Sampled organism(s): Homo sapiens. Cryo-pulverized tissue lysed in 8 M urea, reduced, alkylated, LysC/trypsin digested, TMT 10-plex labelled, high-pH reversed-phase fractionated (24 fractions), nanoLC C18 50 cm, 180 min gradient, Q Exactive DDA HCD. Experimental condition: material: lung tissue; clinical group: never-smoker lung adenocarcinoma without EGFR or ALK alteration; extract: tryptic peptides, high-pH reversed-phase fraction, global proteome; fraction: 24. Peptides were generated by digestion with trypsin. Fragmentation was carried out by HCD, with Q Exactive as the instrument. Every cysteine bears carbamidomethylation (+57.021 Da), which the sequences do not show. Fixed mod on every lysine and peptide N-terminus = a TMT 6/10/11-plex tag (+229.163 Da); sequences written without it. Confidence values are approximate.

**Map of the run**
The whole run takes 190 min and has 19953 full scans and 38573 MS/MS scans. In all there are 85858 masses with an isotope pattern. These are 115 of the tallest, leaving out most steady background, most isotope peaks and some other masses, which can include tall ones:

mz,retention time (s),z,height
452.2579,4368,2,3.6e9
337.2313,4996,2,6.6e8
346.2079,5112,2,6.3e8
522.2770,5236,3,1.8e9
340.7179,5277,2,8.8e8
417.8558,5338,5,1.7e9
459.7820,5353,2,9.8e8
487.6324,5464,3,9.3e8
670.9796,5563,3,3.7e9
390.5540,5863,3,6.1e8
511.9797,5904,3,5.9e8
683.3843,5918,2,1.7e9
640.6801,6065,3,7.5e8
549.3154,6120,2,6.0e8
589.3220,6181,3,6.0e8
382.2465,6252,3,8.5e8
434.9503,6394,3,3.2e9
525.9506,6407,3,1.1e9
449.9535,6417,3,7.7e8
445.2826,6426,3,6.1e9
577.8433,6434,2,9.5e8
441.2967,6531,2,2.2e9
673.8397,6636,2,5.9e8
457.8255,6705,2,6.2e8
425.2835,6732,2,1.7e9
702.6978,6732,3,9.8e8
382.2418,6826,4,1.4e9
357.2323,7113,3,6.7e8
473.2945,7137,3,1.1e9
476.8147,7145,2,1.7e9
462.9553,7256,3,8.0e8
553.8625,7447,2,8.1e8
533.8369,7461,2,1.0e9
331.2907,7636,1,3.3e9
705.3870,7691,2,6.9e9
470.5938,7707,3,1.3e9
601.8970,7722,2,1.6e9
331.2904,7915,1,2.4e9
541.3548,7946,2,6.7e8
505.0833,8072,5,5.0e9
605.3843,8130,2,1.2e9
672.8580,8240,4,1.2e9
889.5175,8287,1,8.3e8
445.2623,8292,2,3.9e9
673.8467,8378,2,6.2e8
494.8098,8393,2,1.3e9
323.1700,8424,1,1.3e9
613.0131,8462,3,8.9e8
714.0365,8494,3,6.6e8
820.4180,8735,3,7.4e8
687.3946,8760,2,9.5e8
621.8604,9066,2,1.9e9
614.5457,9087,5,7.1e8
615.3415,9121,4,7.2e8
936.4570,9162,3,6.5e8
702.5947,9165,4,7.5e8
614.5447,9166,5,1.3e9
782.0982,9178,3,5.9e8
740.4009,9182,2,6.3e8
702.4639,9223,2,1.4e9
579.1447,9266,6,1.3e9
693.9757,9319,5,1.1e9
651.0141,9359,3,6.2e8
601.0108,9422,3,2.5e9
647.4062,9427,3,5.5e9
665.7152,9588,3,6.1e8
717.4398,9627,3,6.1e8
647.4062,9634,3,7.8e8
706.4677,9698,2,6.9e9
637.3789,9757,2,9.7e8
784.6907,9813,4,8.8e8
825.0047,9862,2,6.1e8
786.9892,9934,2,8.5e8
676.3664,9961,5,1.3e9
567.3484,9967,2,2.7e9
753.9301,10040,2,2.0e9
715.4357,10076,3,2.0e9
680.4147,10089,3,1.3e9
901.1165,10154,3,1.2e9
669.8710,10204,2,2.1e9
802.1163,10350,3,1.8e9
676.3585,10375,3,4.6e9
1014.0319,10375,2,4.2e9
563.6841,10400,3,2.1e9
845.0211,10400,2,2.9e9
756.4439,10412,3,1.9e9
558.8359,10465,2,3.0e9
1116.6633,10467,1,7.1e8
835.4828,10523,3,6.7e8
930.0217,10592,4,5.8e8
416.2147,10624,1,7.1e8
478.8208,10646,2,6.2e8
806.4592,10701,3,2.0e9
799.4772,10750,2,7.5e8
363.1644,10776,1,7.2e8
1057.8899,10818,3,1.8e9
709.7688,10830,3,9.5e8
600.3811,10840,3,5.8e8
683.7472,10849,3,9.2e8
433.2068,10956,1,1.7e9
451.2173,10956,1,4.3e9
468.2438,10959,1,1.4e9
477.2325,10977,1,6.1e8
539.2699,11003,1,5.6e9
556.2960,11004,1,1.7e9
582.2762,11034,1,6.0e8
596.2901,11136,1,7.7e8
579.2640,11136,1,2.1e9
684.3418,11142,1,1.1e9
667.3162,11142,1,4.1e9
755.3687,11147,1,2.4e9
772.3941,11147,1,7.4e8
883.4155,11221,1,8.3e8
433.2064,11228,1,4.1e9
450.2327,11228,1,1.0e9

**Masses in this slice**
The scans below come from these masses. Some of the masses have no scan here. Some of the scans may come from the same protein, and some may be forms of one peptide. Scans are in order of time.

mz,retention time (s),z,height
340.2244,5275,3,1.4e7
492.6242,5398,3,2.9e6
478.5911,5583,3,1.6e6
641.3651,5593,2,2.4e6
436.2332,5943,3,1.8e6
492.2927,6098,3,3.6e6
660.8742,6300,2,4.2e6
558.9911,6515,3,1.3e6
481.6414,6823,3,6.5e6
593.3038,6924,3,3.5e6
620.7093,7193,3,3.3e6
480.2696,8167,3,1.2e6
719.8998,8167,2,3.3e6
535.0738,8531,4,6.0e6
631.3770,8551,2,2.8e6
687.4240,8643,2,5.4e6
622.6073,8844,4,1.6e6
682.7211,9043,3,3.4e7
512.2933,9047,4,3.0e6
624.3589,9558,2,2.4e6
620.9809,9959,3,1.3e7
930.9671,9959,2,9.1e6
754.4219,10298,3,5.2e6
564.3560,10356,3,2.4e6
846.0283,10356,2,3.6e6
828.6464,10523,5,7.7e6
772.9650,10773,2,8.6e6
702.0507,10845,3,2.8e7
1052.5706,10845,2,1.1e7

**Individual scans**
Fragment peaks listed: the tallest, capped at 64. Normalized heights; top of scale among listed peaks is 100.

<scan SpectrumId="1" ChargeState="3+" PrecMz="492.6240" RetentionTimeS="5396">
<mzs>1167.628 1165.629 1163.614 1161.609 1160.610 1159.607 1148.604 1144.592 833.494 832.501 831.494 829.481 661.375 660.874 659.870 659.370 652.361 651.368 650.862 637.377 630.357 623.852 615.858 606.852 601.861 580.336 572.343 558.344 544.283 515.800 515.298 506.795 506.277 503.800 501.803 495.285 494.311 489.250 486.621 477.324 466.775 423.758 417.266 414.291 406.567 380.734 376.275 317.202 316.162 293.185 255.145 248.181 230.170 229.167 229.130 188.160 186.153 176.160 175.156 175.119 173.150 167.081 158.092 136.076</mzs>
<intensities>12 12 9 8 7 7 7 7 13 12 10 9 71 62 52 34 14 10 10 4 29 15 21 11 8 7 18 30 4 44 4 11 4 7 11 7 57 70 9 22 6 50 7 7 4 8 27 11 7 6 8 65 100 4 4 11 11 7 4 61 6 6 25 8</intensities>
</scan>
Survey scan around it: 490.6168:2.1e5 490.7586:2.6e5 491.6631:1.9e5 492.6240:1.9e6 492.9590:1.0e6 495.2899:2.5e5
Best candidate: SGDKPSLSAR - very high, 99%
From: T-cell surface glycoprotein CD8 alpha chain (CD8A, P01732)
Marked peaks: 175.119 (y1) | 630.357 (y6) | 494.311 (y7 2+) | 580.336 (y9 2+) | 317.202 (b1) | 489.250 (b3) | 423.758 (b4 2+) | 515.800 (b6 2+) | 572.343 (b7 2+) | 615.858 (b8 2+) | 158.092 (y1-NH3) | 229.130 (y2-NH3) | 316.162 (y3-NH3) | 515.298 (y5-H2O) | 829.481 (b4-NH3) | 506.795 (b6-H2O 2+) | 606.852 (b8-H2O 2+) | 486.621 (prec-H2O 3+) | 230.170 (whole tag)

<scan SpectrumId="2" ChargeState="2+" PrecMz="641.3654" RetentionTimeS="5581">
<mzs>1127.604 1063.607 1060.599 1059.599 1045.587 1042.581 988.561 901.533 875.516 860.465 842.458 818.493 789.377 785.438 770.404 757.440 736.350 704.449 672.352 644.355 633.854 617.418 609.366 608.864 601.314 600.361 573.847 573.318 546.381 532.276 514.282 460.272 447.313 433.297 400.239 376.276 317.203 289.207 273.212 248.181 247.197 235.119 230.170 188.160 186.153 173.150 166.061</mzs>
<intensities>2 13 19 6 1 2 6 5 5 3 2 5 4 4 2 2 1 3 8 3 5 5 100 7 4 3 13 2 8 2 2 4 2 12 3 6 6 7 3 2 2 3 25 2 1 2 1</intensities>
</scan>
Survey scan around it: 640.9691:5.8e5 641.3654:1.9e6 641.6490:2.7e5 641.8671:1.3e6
Best candidate: SM[Oxidation]NSALGK - very high, 99%
From: Aminoacyl tRNA synthase complex-interacting multifunctional protein 2 (AIMP2, Q13155)
Marked peaks: 376.276 (y1) | 433.297 (y2) | 546.381 (y3) | 617.418 (y4) | 704.449 (y5) | 818.493 (y6) | 317.203 (b1) | 736.350 (b5) | 901.533 (y7-CH4SO) | 400.239 (b2-CH4SO) | 514.282 (b3-CH4SO) | 601.314 (b4-CH4SO) | 672.352 (b5-CH4SO) | 785.438 (b6-CH4SO) | 842.458 (b7-CH4SO) | 289.207 (a1) | 609.366 (prec-CH4SO 2+) | 230.170 (whole tag)

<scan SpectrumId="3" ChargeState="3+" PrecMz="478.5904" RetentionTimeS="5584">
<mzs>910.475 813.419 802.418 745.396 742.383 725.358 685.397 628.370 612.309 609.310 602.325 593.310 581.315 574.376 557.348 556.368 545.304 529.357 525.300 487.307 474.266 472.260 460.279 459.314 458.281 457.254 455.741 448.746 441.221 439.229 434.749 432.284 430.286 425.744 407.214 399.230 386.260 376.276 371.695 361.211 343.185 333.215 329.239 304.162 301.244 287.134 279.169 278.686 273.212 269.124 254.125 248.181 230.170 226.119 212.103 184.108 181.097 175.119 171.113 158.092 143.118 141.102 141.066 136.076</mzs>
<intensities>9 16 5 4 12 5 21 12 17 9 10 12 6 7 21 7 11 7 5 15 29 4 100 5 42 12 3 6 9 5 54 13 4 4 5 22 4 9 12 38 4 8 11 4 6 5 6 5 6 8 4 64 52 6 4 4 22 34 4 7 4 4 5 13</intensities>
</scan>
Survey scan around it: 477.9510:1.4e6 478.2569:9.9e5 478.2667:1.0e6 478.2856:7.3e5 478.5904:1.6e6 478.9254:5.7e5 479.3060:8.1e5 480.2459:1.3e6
Best candidate: MVPAGM[Oxidation]GAGLER - high, 90%
From: Heterogeneous nuclear ribonucleoprotein M (HNRNPM, P52272)
Marked peaks: 175.119 (y1) | 304.162 (y2) | 474.266 (y4) | 545.304 (y5) | 602.325 (y6) | 361.211 (b1) | 460.279 (b2) | 628.370 (b4) | 685.397 (b5) | 158.092 (y1-NH3) | 287.134 (y2-NH3) | 399.230 (y3-H2O) | 742.383 (y8-CH4SO) | 813.419 (y9-CH4SO) | 910.475 (y10-CH4SO) | 333.215 (a1) | 432.284 (a2) | 457.254 (prec-CH4SO 3+) | 226.119 (internal PAG) | 230.170 (whole tag)

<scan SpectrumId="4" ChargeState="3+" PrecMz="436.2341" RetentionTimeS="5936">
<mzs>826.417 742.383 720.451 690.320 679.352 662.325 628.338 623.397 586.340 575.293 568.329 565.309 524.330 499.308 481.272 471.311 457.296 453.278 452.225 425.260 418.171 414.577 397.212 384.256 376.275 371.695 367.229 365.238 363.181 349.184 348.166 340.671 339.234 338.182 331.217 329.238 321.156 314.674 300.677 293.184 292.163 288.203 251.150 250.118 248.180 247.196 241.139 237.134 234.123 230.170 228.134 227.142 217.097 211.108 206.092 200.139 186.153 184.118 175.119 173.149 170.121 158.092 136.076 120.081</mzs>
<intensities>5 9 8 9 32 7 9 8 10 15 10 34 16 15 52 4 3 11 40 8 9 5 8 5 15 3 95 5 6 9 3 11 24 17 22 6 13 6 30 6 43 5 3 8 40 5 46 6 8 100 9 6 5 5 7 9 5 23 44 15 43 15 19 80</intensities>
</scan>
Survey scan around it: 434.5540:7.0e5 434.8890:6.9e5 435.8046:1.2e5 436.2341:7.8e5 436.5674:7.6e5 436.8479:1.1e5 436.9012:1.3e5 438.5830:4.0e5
Best candidate: HNFNINYR - very high, 99%
From: Bone marrow proteoglycan (PRG2, P13727)
Marked peaks: 175.119 (y1) | 338.182 (y2) | 452.225 (y3) | 565.309 (y4) | 679.352 (y5) | 826.417 (y6) | 367.229 (b1) | 184.118 (b1 2+) | 481.272 (b2) | 241.139 (b2 2+) | 628.338 (b3) | 314.674 (b3 2+) | 742.383 (b4) | 371.695 (b4 2+) | 158.092 (y1-NH3) | 321.156 (y2-NH3) | 662.325 (y5-NH3) | 363.181 (b4-NH3 2+) | 339.234 (a1) | 453.278 (a2) | 200.139 (internal NI-CO) | 228.134 (internal NI) | 120.081 (imm(F)) | 136.076 (imm(Y)) | 230.170 (whole tag)

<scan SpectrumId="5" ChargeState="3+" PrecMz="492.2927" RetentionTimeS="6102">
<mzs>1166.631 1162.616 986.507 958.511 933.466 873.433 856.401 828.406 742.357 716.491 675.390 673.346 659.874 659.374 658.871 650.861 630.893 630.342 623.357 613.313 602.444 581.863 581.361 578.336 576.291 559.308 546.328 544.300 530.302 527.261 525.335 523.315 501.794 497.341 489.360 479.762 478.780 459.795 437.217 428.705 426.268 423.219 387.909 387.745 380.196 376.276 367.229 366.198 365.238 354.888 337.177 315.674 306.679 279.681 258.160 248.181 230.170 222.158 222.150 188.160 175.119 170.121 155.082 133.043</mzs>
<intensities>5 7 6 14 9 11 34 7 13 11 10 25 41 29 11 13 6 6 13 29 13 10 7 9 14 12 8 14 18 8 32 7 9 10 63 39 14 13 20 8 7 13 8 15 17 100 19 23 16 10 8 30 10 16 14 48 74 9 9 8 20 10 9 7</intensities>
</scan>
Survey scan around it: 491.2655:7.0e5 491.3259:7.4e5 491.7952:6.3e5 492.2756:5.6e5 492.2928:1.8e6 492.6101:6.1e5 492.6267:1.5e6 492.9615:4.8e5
Best candidate: ERDENLLK - very high, 99%
From: Mitochondrial genome maintenance exonuclease 1 (MGME1, Q9BQP7)
Marked peaks: 376.276 (y1) | 489.360 (y2) | 602.444 (y3) | 716.491 (y4) | 258.160 (b2 2+) | 630.342 (b3) | 315.674 (b3 2+) | 380.196 (b4 2+) | 873.433 (b5) | 437.217 (b5 2+) | 986.507 (b6) | 613.313 (b3-NH3) | 742.357 (b4-NH3) | 856.401 (b5-NH3) | 428.705 (b5-NH3 2+) | 958.511 (a6) | 230.170 (whole tag)

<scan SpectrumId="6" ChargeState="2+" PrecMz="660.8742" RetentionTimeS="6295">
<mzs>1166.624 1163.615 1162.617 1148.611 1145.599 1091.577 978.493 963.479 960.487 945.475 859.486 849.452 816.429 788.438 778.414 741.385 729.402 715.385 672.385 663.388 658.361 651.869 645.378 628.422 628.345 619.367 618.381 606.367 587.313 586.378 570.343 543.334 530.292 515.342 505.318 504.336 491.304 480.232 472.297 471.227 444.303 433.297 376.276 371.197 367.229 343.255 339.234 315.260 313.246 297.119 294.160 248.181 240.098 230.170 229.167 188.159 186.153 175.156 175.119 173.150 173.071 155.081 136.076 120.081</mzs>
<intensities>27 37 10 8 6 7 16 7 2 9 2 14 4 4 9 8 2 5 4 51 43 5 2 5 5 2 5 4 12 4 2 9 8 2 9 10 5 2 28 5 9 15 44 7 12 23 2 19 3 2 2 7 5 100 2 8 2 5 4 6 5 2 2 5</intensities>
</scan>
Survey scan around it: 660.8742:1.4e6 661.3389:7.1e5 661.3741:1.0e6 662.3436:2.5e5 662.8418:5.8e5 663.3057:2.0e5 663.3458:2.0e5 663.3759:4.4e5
Best candidate: LEADGTEK - very high, 99%
From: Exocyst complex component 2 (EXOC2, Q96KP1)
Marked peaks: 376.276 (y1) | 505.318 (y2) | 606.367 (y3) | 663.388 (y4) | 778.414 (y5) | 849.452 (y6) | 978.493 (y7) | 343.255 (b1) | 472.297 (b2) | 543.334 (b3) | 658.361 (b4) | 715.385 (b5) | 816.429 (b6) | 945.475 (b7) | 645.378 (y4-H2O) | 960.487 (y7-H2O) | 315.260 (a1) | 444.303 (a2) | 515.342 (a3) | 788.438 (a6) | 651.869 (prec-H2O 2+) | 230.170 (whole tag)

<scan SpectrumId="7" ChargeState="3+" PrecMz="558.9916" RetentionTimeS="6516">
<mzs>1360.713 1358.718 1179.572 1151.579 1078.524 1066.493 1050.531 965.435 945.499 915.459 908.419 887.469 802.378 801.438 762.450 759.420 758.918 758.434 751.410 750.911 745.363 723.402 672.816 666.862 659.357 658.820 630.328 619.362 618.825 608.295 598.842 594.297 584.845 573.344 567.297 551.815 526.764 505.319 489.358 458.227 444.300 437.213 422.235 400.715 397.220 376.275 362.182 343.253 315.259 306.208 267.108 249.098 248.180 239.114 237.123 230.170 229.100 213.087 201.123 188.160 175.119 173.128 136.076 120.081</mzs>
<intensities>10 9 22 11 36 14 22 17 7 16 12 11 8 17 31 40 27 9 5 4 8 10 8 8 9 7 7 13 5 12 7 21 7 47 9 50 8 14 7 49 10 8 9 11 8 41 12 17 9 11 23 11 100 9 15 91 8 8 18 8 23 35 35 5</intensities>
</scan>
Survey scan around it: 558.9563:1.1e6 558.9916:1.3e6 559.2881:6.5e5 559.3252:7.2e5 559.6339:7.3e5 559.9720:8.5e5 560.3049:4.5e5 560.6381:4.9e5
Best candidate: LTEPMVRNEK - very high, 99%
From: NADH-ubiquinone oxidoreductase 75 kDa subunit, mitochondrial (NDUFS1, P28331)
Marked peaks: 376.275 (y1) | 505.319 (y2) | 619.362 (y3) | 551.815 (y7 2+) | 666.862 (y9 2+) | 343.253 (b1) | 444.300 (b2) | 573.344 (b3) | 801.438 (b5) | 758.434 (y4-NH3) | 315.259 (a1) | 230.170 (whole tag)

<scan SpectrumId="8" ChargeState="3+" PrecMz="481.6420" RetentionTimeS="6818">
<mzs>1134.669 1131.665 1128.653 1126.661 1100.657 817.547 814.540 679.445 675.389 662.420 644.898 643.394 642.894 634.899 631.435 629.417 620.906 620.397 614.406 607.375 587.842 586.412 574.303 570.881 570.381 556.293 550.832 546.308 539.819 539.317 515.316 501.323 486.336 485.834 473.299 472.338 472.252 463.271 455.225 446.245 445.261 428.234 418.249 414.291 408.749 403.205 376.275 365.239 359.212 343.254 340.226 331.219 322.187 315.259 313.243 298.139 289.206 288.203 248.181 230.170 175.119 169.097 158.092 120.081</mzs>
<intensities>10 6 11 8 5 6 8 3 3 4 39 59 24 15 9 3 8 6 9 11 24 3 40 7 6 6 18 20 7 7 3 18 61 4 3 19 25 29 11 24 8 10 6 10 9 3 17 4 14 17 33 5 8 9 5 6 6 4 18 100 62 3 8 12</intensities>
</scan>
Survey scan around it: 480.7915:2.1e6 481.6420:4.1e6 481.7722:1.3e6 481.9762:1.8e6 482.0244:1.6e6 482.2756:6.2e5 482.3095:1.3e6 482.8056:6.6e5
Best candidate: LASLKPAER - very high, 99%
From: Vacuolar protein sorting-associated protein 18 homolog (VPS18, Q9P253)
Marked peaks: 175.119 (y1) | 472.252 (y4) | 515.316 (y7 2+) | 1100.657 (y8) | 550.832 (y8 2+) | 343.254 (b1) | 414.291 (b2) | 501.323 (b3) | 614.406 (b4) | 486.336 (b5 2+) | 570.381 (b7 2+) | 634.899 (b8 2+) | 158.092 (y1-NH3) | 455.225 (y4-NH3) | 315.259 (a1) | 586.412 (a4) | 298.139 (internal PAE) | 629.417 (internal ASLK) | 230.170 (whole tag) | 570.881 (b7 2+ isotope)

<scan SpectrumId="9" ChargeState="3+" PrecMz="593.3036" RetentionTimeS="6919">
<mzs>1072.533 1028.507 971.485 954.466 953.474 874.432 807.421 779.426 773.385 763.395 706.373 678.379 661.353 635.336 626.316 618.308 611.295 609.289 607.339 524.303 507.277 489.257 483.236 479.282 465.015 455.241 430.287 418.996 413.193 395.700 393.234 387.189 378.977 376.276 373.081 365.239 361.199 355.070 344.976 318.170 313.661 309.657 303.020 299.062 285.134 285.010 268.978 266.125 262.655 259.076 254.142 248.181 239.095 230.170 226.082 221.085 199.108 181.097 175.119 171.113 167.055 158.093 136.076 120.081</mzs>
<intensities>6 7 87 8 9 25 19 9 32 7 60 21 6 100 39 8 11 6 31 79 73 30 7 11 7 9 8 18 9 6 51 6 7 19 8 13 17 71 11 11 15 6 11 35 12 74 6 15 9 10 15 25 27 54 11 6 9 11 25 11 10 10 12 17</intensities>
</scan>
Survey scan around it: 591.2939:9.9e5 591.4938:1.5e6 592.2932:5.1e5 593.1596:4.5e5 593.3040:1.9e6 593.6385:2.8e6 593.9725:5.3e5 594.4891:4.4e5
Best candidate: YNQATPTFHQWR - very high, 99%
From: Ena/VASP-like protein (EVL, Q9UI08)
Marked peaks: 175.119 (y1) | 361.199 (y2) | 489.257 (y3) | 626.316 (y4) | 313.661 (y4 2+) | 773.385 (y5) | 874.432 (y6) | 971.485 (y7) | 1072.533 (y8) | 393.234 (b1) | 507.277 (b2) | 635.336 (b3) | 706.373 (b4) | 807.421 (b5) | 158.093 (y1-NH3) | 609.289 (y4-NH3) | 953.474 (y7-H2O) | 954.466 (y7-NH3) | 618.308 (b3-NH3) | 365.239 (a1) | 479.282 (a2) | 607.339 (a3) | 678.379 (a4) | 779.426 (a5) | 171.113 (internal TP-CO) | 181.097 (internal TP-H2O) | 199.108 (internal TP) | 266.125 (internal HQ) | 285.134 (internal FH) | 413.193 (internal FHQ) | 483.236 (internal PTFH) | 611.295 (internal PTFHQ) | 120.081 (imm(F)) | 136.076 (imm(Y)) | 230.170 (whole tag)

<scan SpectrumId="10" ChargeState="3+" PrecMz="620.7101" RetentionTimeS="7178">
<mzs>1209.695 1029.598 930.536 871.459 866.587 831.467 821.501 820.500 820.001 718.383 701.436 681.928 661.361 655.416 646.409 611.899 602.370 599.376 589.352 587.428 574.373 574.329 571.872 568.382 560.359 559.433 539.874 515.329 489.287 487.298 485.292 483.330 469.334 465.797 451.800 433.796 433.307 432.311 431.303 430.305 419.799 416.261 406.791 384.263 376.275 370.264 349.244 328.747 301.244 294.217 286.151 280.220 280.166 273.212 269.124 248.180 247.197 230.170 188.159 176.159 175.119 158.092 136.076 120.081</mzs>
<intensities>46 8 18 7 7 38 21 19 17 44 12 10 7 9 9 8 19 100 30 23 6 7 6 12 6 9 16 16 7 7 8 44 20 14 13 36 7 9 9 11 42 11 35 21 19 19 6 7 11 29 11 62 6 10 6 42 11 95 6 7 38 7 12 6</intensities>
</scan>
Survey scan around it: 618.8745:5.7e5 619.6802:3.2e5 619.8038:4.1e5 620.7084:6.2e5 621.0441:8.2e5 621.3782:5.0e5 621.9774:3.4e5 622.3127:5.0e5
Best candidate: KPM[Oxidation]VVLGSSALQR - very high, 99%
From: NADH-ubiquinone oxidoreductase 75 kDa subunit, mitochondrial (NDUFS1, P28331)
Marked peaks: 175.119 (y1) | 416.261 (y3) | 487.298 (y4) | 574.329 (y5) | 661.361 (y6) | 718.383 (y7) | 831.467 (y8) | 930.536 (y9) | 1029.598 (y10) | 587.428 (b1) | 294.217 (b1 2+) | 465.797 (b4 2+) | 515.329 (b5 2+) | 571.872 (b6 2+) | 158.092 (y1-NH3) | 286.151 (y2-NH3) | 1209.695 (y12-CH4SO) | 866.587 (b4-CH4SO) | 559.433 (a1) | 599.376 (prec-CH4SO 3+) | 230.170 (whole tag)

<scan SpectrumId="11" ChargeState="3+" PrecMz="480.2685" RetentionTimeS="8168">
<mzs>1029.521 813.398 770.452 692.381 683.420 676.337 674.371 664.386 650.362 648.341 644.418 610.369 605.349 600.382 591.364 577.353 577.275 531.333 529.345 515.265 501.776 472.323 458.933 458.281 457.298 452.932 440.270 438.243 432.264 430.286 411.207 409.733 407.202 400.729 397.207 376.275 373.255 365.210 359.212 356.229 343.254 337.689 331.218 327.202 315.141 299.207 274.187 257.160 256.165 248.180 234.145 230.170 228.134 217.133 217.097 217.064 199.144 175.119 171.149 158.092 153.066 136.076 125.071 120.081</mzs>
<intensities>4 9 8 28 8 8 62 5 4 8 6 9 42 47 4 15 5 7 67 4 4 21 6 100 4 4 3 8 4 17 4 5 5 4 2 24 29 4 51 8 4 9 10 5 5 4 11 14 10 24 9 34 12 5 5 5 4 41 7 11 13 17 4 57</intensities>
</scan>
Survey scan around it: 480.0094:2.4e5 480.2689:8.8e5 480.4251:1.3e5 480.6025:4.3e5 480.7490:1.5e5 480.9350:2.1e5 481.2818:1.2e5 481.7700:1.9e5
Best candidate: EVFSM[Oxidation]AGVVVR - very high, 99%
From: Heterogeneous nuclear ribonucleoprotein M (HNRNPM, P52272)
Marked peaks: 175.119 (y1) | 274.187 (y2) | 373.255 (y3) | 472.323 (y4) | 529.345 (y5) | 600.382 (y6) | 359.212 (b1) | 458.281 (b2) | 605.349 (b3) | 692.381 (b4) | 158.092 (y1-NH3) | 257.160 (y2-NH3) | 356.229 (y3-NH3) | 683.420 (y7-CH4SO) | 770.452 (y8-CH4SO) | 440.270 (b2-H2O) | 674.371 (b4-H2O) | 331.218 (a1) | 430.286 (a2) | 577.353 (a3) | 664.386 (a4) | 458.933 (prec-CH4SO 3+) | 171.149 (internal VV-CO) | 199.144 (internal VV) | 228.134 (internal AGV) | 256.165 (internal GVV) | 327.202 (internal AGVV) | 120.081 (imm(F)) | 230.170 (whole tag)

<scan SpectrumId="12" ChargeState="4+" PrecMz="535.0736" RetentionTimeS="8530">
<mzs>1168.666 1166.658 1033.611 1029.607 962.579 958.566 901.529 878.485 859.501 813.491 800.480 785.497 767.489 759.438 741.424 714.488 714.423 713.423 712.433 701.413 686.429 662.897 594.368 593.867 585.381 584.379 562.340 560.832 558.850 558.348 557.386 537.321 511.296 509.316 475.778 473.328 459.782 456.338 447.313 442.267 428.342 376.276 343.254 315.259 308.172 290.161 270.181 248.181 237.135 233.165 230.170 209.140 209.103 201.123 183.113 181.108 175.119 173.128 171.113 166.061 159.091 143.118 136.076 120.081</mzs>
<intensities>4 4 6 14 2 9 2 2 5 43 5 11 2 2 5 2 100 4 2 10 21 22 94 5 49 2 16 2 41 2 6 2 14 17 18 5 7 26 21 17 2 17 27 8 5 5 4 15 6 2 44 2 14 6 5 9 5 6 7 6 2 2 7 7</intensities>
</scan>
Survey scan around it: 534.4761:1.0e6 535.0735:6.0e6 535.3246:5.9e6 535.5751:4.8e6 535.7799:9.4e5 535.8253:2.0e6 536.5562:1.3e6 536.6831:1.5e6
Best candidate: LIEEVHAVVTVRDAK - very high, 99%
From: AP-2 complex subunit sigma (AP2S1, P53680)
Marked peaks: 376.276 (y1) | 447.313 (y2) | 562.340 (y3) | 459.782 (y6 2+) | 509.316 (y7 2+) | 558.850 (y8 2+) | 594.368 (y9 2+) | 662.897 (y10 2+) | 442.267 (y10 3+) | 712.433 (y11 2+) | 343.254 (b1) | 456.338 (b2) | 585.381 (b3) | 714.423 (b4) | 813.491 (b5) | 475.778 (b6 2+) | 511.296 (b7 2+) | 560.832 (b8 2+) | 701.413 (y4-NH3) | 800.480 (y5-NH3) | 901.529 (y6-NH3) | 315.259 (a1) | 428.342 (a2) | 557.386 (a3) | 686.429 (a4) | 785.497 (a5) | 143.118 (internal AV-CO) | 171.113 (internal AV) | 173.128 (internal VT-CO) | 181.108 (internal HA-CO) | 183.113 (internal VT-H2O) | 201.123 (internal VT) | 209.103 (internal HA) | 209.140 (internal VH-CO) | 237.135 (internal VH) | 270.181 (internal AVV) | 308.172 (internal VHA) | 230.170 (whole tag)

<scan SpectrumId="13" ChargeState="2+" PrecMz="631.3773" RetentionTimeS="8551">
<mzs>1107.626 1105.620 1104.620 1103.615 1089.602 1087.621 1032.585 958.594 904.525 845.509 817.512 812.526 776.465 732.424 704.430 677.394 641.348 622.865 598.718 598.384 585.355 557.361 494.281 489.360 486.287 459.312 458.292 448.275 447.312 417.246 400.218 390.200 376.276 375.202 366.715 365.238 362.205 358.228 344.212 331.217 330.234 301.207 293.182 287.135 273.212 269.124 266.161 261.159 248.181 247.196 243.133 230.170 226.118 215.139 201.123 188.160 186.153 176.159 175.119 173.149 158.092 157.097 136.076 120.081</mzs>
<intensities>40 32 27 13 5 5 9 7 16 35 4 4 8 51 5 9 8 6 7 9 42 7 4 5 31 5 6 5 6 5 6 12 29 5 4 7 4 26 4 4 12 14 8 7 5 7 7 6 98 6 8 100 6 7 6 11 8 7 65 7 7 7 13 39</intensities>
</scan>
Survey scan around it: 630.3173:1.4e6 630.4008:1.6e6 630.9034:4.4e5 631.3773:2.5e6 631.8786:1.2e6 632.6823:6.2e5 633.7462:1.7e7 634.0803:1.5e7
Best candidate: QQVFLLER - very high, 99%
From: Mitochondrial genome maintenance exonuclease 1 (MGME1, Q9BQP7)
Marked peaks: 175.119 (y1) | 417.246 (y3) | 677.394 (y5) | 776.465 (y6) | 904.525 (y7) | 358.228 (b1) | 486.287 (b2) | 585.355 (b3) | 732.424 (b4) | 845.509 (b5) | 958.594 (b6) | 158.092 (y1-NH3) | 287.135 (y2-NH3) | 400.218 (y3-NH3) | 330.234 (a1) | 458.292 (a2) | 557.361 (a3) | 704.430 (a4) | 817.512 (a5) | 622.865 (prec-NH3 2+) | 375.202 (internal QVF) | 120.081 (imm(F)) | 230.170 (whole tag)

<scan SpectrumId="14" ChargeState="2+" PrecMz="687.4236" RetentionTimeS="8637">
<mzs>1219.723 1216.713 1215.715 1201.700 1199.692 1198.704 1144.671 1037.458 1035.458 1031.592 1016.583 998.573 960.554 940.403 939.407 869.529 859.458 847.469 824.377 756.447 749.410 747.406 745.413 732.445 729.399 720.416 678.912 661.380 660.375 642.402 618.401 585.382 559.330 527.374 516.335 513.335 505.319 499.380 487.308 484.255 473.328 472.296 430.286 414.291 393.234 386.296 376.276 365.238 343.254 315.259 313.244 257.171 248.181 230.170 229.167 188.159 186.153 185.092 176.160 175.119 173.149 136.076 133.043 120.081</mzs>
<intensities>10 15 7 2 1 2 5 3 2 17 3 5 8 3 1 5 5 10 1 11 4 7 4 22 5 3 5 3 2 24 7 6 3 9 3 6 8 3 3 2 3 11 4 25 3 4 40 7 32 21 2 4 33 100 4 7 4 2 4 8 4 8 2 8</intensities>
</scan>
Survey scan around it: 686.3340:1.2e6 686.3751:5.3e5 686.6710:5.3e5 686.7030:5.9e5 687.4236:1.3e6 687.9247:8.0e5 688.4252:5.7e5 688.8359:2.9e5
Best candidate: IAIDNLEK - very high, 99%
From: Vesicle transport protein SEC20 (BNIP1, Q12981)
Marked peaks: 376.276 (y1) | 505.319 (y2) | 618.401 (y3) | 732.445 (y4) | 847.469 (y5) | 960.554 (y6) | 1031.592 (y7) | 343.254 (b1) | 414.291 (b2) | 527.374 (b3) | 642.402 (b4) | 756.447 (b5) | 869.529 (b6) | 998.573 (b7) | 487.308 (y2-H2O) | 315.259 (a1) | 386.296 (a2) | 499.380 (a3) | 678.912 (prec-NH3 2+) | 230.170 (whole tag)

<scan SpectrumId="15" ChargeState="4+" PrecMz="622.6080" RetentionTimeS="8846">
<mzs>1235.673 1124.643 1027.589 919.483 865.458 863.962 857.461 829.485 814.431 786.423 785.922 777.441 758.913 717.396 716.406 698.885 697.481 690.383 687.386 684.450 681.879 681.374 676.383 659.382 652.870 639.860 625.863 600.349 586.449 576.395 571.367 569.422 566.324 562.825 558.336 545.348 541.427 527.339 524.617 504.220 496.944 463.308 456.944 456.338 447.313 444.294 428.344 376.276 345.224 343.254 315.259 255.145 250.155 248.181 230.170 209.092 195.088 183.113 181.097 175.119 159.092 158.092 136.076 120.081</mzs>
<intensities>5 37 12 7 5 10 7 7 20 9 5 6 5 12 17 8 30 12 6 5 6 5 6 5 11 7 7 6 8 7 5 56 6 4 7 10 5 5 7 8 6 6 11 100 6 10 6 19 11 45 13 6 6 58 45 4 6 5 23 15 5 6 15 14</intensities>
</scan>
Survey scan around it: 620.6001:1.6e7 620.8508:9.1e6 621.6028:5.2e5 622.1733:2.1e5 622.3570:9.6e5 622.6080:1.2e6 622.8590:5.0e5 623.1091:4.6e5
Best candidate: LLIQVGHEPM[Oxidation]PPTLGTNVLGR - high, 90%
From: Mitochondrial carrier homolog 1 (MTCH1, Q9NZJ7)
Marked peaks: 175.119 (y1) | 345.224 (y3) | 444.294 (y4) | 558.336 (y5) | 659.382 (y6) | 716.406 (y7) | 829.485 (y8) | 1027.589 (y10) | 1124.643 (y11) | 562.825 (y11 2+) | 343.254 (b1) | 456.338 (b2) | 569.422 (b3) | 697.481 (b4) | 158.092 (y1-NH3) | 600.349 (b9-NH3 2+) | 315.259 (a1) | 428.344 (a2) | 541.427 (a3) | 195.088 (internal GH) | 230.170 (whole tag)

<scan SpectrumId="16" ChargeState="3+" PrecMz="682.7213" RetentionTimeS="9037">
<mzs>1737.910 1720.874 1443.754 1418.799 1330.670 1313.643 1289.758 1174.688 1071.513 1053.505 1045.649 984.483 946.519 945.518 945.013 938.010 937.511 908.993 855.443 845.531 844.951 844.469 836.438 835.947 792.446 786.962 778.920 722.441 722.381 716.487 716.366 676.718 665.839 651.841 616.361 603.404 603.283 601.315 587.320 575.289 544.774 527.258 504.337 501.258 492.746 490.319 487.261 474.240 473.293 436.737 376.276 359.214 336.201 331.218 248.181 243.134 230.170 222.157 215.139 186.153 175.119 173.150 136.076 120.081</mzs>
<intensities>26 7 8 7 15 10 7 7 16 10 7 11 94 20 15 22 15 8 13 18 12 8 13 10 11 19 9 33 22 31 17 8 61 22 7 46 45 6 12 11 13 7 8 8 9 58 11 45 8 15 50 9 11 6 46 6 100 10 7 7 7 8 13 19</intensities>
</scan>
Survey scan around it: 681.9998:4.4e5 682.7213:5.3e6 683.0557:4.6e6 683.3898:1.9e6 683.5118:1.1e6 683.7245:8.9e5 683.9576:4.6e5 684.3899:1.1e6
Best candidate: EDELRESIEIINK - very high, 99%
From: Ornithine aminotransferase, mitochondrial (OAT, P04181)
Marked peaks: 376.276 (y1) | 490.319 (y2) | 603.404 (y3) | 716.487 (y4) | 845.531 (y5) | 1045.649 (y7) | 1174.688 (y8) | 722.441 (y10 2+) | 786.962 (y11 2+) | 844.469 (y12 2+) | 359.214 (b1) | 474.240 (b2) | 603.283 (b3) | 716.366 (b4) | 436.737 (b5 2+) | 501.258 (b6 2+) | 544.774 (b7 2+) | 601.315 (b8 2+) | 1330.670 (b9) | 665.839 (b9 2+) | 1443.754 (b10) | 722.381 (b10 2+) | 778.920 (b11 2+) | 835.947 (b12 2+) | 473.293 (y2-NH3) | 855.443 (b5-NH3) | 984.483 (b6-NH3) | 492.746 (b6-NH3 2+) | 1071.513 (b7-NH3) | 1313.643 (b9-NH3) | 331.218 (a1) | 575.289 (a3) | 676.718 (prec-H2O 3+) | 215.139 (internal EL-CO) | 243.134 (internal EL) | 230.170 (whole tag)

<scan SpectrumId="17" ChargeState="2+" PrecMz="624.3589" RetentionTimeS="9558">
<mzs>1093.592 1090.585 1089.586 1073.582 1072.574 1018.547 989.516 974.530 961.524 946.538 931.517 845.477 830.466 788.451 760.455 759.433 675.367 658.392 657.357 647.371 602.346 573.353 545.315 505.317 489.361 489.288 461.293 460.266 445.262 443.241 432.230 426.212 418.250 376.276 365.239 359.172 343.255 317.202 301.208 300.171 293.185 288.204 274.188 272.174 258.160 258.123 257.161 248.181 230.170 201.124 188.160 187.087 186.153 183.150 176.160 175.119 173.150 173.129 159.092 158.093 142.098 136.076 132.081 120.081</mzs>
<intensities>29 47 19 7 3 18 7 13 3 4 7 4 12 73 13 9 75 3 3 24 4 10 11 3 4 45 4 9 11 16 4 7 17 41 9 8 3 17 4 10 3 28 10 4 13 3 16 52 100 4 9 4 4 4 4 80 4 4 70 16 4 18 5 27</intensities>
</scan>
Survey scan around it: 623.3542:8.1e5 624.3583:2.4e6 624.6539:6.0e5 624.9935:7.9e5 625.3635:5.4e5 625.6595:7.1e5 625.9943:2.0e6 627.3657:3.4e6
Best candidate: STAWLWVR - very high, 99%
From: Focadhesin (FOCAD, Q5VW36)
Marked peaks: 175.119 (y1) | 274.188 (y2) | 460.266 (y3) | 573.353 (y4) | 759.433 (y5) | 830.466 (y6) | 931.517 (y7) | 317.202 (b1) | 418.250 (b2) | 489.288 (b3) | 675.367 (b4) | 788.451 (b5) | 974.530 (b6) | 158.093 (y1-NH3) | 257.161 (y2-NH3) | 443.241 (y3-NH3) | 657.357 (b4-H2O) | 461.293 (a3) | 647.371 (a4) | 760.455 (a5) | 946.538 (a6) | 258.123 (internal AW) | 272.174 (internal WL-CO) | 300.171 (internal WL) | 359.172 (internal TAW) | 159.092 (imm(W)) | 230.170 (whole tag)

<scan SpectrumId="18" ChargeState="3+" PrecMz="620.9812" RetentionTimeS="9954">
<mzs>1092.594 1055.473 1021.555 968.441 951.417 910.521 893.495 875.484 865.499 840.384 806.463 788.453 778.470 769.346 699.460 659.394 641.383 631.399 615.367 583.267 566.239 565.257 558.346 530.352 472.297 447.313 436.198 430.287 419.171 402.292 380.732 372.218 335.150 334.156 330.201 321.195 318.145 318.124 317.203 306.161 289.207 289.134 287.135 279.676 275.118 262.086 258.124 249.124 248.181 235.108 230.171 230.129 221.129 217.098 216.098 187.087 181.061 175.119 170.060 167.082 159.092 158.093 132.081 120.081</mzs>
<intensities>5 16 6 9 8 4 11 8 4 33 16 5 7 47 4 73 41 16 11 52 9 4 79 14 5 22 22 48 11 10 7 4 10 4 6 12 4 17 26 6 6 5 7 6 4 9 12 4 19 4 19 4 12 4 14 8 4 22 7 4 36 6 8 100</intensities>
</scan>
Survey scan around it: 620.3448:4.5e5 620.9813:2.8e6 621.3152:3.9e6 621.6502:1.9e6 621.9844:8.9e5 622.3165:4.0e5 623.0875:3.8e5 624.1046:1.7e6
Best candidate: SLQTFSQAWFTCR - very high, 99%
From: Bone marrow proteoglycan (PRG2, P13727)
Marked peaks: 175.119 (y1) | 335.150 (y2) | 436.198 (y3) | 583.267 (y4) | 769.346 (y5) | 840.384 (y6) | 968.441 (y7) | 1055.473 (y8) | 317.203 (b1) | 430.287 (b2) | 558.346 (b3) | 659.394 (b4) | 806.463 (b5) | 893.495 (b6) | 1021.555 (b7) | 1092.594 (b8) | 158.093 (y1-NH3) | 318.124 (y2-NH3) | 419.171 (y3-NH3) | 565.257 (y4-H2O) | 566.239 (y4-NH3) | 951.417 (y7-NH3) | 641.383 (b4-H2O) | 788.453 (b5-H2O) | 875.484 (b6-H2O) | 289.207 (a1) | 402.292 (a2) | 530.352 (a3) | 631.399 (a4) | 778.470 (a5) | 865.499 (a6) | 216.098 (internal SQ) | 217.098 (internal FS-H2O) | 221.129 (internal TF-CO) | 230.129 (internal AW-CO) | 235.108 (internal FS) | 249.124 (internal TF) | 258.124 (internal AW) | 262.086 (internal TC) | 287.135 (internal SQA) | 306.161 (internal WF-CO) | 334.156 (internal WF) | 120.081 (imm(F)) | 159.092 (imm(W)) | 230.171 (whole tag)

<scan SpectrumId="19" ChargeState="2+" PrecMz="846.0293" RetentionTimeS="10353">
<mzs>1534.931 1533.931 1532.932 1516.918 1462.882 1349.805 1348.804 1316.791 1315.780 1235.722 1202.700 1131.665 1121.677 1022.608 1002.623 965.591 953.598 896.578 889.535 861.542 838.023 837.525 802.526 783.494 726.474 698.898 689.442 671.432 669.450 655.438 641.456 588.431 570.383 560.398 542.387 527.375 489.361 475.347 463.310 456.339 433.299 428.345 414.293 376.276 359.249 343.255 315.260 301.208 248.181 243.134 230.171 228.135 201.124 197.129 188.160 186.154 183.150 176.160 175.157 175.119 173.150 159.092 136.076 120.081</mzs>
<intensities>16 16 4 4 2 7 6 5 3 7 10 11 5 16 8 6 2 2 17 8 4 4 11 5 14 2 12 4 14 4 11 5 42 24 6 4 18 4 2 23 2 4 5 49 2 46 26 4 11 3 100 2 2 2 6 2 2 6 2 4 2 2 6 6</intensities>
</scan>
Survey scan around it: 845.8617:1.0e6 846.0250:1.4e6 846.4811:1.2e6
Best candidate: LLNVGYLEALK - very high, 99%
From: Beta-1,4-galactosyltransferase 4 (B4GALT4, O60513)
Marked peaks: 376.276 (y1) | 489.361 (y2) | 560.398 (y3) | 689.442 (y4) | 802.526 (y5) | 965.591 (y6) | 1022.608 (y7) | 1121.677 (y8) | 1235.722 (y9) | 1348.804 (y10) | 343.255 (b1) | 456.339 (b2) | 570.383 (b3) | 669.450 (b4) | 726.474 (b5) | 889.535 (b6) | 1002.623 (b7) | 1131.665 (b8) | 1202.700 (b9) | 1315.780 (b10) | 359.249 (y1-NH3) | 671.432 (y4-H2O) | 315.260 (a1) | 428.345 (a2) | 542.387 (a3) | 641.456 (a4) | 861.542 (a6) | 837.525 (prec-NH3 2+) | 228.135 (internal LN) | 243.134 (internal LE) | 136.076 (imm(Y)) | 230.171 (whole tag) | 838.023 (prec-NH3 2+ isotope) | 1316.791 (b10 isotope) | 1349.805 (y10 isotope)

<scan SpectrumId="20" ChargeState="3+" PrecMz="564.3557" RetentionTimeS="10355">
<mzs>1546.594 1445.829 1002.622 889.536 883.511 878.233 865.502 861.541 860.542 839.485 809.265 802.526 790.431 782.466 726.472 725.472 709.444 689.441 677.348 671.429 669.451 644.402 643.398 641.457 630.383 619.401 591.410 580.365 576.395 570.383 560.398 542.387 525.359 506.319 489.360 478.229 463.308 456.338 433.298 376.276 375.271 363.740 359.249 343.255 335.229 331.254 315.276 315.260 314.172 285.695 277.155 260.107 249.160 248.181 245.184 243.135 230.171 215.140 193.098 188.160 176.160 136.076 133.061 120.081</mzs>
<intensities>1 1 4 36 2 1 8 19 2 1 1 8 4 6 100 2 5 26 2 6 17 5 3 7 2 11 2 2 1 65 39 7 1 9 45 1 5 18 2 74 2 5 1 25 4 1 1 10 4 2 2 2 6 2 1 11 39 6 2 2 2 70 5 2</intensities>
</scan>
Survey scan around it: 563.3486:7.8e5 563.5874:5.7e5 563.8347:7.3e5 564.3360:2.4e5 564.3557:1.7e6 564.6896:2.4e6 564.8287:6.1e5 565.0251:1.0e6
The same neutral mass as scan 19, at another charge and at about the same time. Shared peaks include that scan's b5, b6, b7, y1, y2, y3, y4 and y5.
Best candidate: LLNVGYLEALK - very high, 99%
From: Beta-1,4-galactosyltransferase 4 (B4GALT4, O60513)
Marked peaks: 376.276 (y1) | 489.360 (y2) | 245.184 (y2 2+) | 560.398 (y3) | 689.441 (y4) | 802.526 (y5) | 343.255 (b1) | 456.338 (b2) | 570.383 (b3) | 669.451 (b4) | 726.472 (b5) | 889.536 (b6) | 1002.622 (b7) | 359.249 (y1-NH3) | 671.429 (y4-H2O) | 709.444 (b5-NH3) | 315.260 (a1) | 542.387 (a3) | 641.457 (a4) | 861.541 (a6) | 215.140 (internal LE-CO) | 243.135 (internal LE) | 249.160 (internal YL-CO) | 277.155 (internal YL) | 314.172 (internal LEA) | 136.076 (imm(Y)) | 230.171 (whole tag)

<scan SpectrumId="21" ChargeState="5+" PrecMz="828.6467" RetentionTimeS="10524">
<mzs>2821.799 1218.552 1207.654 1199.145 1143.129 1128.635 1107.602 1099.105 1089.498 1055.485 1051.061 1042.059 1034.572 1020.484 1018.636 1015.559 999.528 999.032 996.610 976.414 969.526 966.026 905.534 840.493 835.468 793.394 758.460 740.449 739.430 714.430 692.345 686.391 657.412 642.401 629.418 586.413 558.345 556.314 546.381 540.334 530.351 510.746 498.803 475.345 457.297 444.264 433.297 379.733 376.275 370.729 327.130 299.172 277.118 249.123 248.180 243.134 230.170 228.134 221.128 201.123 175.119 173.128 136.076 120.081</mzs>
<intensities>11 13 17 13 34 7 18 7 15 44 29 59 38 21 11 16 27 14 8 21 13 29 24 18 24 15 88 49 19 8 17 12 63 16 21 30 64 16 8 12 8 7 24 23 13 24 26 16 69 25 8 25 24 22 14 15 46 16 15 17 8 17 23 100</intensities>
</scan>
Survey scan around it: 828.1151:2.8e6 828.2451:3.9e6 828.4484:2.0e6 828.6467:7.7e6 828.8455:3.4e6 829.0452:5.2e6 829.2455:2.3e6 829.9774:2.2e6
Best candidate: GIGTVTFEQSIEAVQAISM[Oxidation]FNGQLLFDRPMHVK as its M+1 isotope - high, 85% or none of these - very low, 15%
From: Heterogeneous nuclear ribonucleoprotein M (HNRNPM, P52272)
Marked peaks: 376.275 (y1) | 475.345 (y2) | 840.493 (y5) | 498.803 (y6 2+) | 556.314 (y7 2+) | 686.391 (y9 2+) | 835.468 (y12 2+) | 966.026 (y14 2+) | 457.297 (b3) | 558.345 (b4) | 657.412 (b5) | 758.460 (b6) | 905.534 (b7) | 1034.572 (b8) | 540.334 (b4-H2O) | 740.449 (b6-H2O) | 530.351 (a4) | 629.418 (a5) | 173.128 (internal TV-CO) | 201.123 (internal TV) | 221.128 (internal TF-CO) | 228.134 (internal VQ) | 243.134 (internal IE) | 249.123 (internal TF) | 277.118 (internal FE) | 299.172 (internal AVQ) | 120.081 (imm(F)) | 230.170 (whole tag)

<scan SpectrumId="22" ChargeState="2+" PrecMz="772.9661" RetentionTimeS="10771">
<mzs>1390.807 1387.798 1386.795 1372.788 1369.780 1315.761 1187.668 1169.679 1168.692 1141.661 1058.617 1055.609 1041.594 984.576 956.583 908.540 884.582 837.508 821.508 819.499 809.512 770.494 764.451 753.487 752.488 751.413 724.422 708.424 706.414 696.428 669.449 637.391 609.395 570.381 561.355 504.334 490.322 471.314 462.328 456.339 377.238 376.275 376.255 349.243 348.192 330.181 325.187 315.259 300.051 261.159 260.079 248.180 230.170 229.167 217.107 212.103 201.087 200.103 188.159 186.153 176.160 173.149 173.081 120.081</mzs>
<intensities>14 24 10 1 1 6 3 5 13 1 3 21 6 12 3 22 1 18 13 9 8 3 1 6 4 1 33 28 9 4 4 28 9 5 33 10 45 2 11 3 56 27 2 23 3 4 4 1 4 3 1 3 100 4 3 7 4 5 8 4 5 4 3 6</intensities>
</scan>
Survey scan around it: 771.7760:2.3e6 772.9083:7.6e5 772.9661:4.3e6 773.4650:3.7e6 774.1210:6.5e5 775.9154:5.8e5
Best candidate: FLFSLFGQK - very high, 99%
From: Aminoacyl tRNA synthase complex-interacting multifunctional protein 2 (AIMP2, Q13155)
Marked peaks: 376.275 (y1) | 504.334 (y2) | 561.355 (y3) | 708.424 (y4) | 821.508 (y5) | 908.540 (y6) | 1055.609 (y7) | 1168.692 (y8) | 377.238 (b1) | 490.322 (b2) | 637.391 (b3) | 724.422 (b4) | 837.508 (b5) | 984.576 (b6) | 1041.594 (b7) | 706.414 (b4-H2O) | 819.499 (b5-H2O) | 349.243 (a1) | 462.328 (a2) | 609.395 (a3) | 696.428 (a4) | 809.512 (a5) | 956.583 (a6) | 764.451 (prec-NH3 2+) | 261.159 (internal LF) | 330.181 (internal LFS-H2O) | 348.192 (internal LFS) | 120.081 (imm(F)) | 230.170 (whole tag)

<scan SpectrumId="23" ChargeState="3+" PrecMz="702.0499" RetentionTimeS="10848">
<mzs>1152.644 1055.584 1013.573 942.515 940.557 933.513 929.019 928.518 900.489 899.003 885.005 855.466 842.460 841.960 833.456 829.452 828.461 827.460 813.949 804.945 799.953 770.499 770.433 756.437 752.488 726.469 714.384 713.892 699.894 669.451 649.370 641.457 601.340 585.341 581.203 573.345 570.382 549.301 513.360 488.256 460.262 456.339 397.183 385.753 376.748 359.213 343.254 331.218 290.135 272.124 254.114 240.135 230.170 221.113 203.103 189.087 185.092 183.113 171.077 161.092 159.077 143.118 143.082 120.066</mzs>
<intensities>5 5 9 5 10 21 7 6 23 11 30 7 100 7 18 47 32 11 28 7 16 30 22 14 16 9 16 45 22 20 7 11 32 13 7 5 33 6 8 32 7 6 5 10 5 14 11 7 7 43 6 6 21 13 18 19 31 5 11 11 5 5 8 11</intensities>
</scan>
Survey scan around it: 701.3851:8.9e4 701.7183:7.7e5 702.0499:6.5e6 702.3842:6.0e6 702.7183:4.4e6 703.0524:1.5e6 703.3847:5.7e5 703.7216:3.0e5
Best candidate: EEIIDAIRQELSGISTT - very high, 99%
From: Ena/VASP-like protein (EVL, Q9UI08)
Marked peaks: 120.066 (y1) | 221.113 (y2) | 359.213 (b1) | 488.256 (b2) | 601.340 (b3) | 829.452 (b5) | 900.489 (b6) | 1013.573 (b7) | 585.341 (b8 2+) | 649.370 (b9 2+) | 713.892 (b10 2+) | 770.433 (b11 2+) | 813.949 (b12 2+) | 842.460 (b13 2+) | 899.003 (b14 2+) | 942.515 (b15 2+) | 203.103 (y2-H2O) | 290.135 (y3-H2O) | 1152.644 (b8-NH3) | 804.945 (b12-H2O 2+) | 833.456 (b13-H2O 2+) | 933.513 (b15-H2O 2+) | 331.218 (a1) | 460.262 (a2) | 573.345 (a3) | 161.092 (internal ST-CO) | 171.077 (internal ST-H2O) | 189.087 (internal ST) | 230.170 (whole tag)

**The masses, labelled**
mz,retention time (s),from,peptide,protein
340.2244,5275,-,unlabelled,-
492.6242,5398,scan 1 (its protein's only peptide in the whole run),SGDKPSLSAR,CD8A (rests on one peptide)
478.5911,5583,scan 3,MVPAGM[Oxidation]GAGLER,HNRNPM
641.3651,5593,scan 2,SM[Oxidation]NSALGK,AIMP2
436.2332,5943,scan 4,HNFNINYR,PRG2
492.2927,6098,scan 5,ERDENLLK,MGME1
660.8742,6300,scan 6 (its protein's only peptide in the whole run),LEADGTEK,EXOC2 (rests on one peptide)
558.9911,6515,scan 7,LTEPMVRNEK,NDUFS1
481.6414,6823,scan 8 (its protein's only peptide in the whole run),LASLKPAER,VPS18 (rests on one peptide)
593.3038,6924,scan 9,YNQATPTFHQWR,EVL
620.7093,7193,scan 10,KPM[Oxidation]VVLGSSALQR,NDUFS1
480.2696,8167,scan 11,EVFSM[Oxidation]AGVVVR,HNRNPM
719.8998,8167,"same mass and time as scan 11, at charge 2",EVFSM[Oxidation]AGVVVR,HNRNPM
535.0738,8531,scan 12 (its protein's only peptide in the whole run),LIEEVHAVVTVRDAK,AP2S1 (rests on one peptide)
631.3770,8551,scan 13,QQVFLLER,MGME1
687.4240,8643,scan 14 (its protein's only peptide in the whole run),IAIDNLEK,BNIP1 (rests on one peptide)
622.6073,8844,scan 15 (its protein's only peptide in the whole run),LLIQVGHEPM[Oxidation]PPTLGTNVLGR,MTCH1 (rests on one peptide)
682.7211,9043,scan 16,EDELRESIEIINK,OAT
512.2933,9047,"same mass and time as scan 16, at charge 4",EDELRESIEIINK,OAT
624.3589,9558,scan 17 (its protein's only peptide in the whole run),STAWLWVR,FOCAD (rests on one peptide)
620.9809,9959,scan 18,SLQTFSQAWFTCR,PRG2
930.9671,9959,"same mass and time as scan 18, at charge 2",SLQTFSQAWFTCR,PRG2
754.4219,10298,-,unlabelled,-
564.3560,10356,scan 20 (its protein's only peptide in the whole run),LLNVGYLEALK,B4GALT4 (rests on one peptide)
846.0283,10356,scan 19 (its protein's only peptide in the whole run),LLNVGYLEALK,B4GALT4 (rests on one peptide)
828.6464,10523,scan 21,GIGTVTFEQSIEAVQAISM[Oxidation]FNGQLLFDRPMHVK as its M+1 isotope,HNRNPM
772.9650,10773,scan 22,FLFSLFGQK,AIMP2
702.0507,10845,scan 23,EEIIDAIRQELSGISTT,EVL
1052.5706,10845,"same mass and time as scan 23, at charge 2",EEIIDAIRQELSGISTT,EVL

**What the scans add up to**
- Scans 2 and 22: 2 peptides of Aminoacyl tRNA synthase complex-interacting multifunctional protein 2 (AIMP2, Q13155). These scans cover residues 216-224 and 258-265 of its 320 residues.
- Scans 3, 11 and 21: 3 peptides of Heterogeneous nuclear ribonucleoprotein M (HNRNPM, P52272). These scans cover residues 222-232, 245-277 and 532-543 of its 730 residues.
- Scans 4 and 18: 2 peptides of Bone marrow proteoglycan (PRG2, P13727). These scans cover residues 114-126 and 137-144 of its 222 residues.
- Scans 5 and 13: 2 peptides of Mitochondrial genome maintenance exonuclease 1 (MGME1, Q9BQP7). These scans cover residues 144-151 and 195-202 of its 344 residues.
- Scans 7 and 10: 2 peptides of NADH-ubiquinone oxidoreductase 75 kDa subunit, mitochondrial (NDUFS1, P28331). These scans cover residues 302-311 and 471-483 of its 727 residues.
- Scans 9 and 23: 2 peptides of Ena/VASP-like protein (EVL, Q9UI08). These scans cover residues 71-82 and 400-416 of its 416 residues.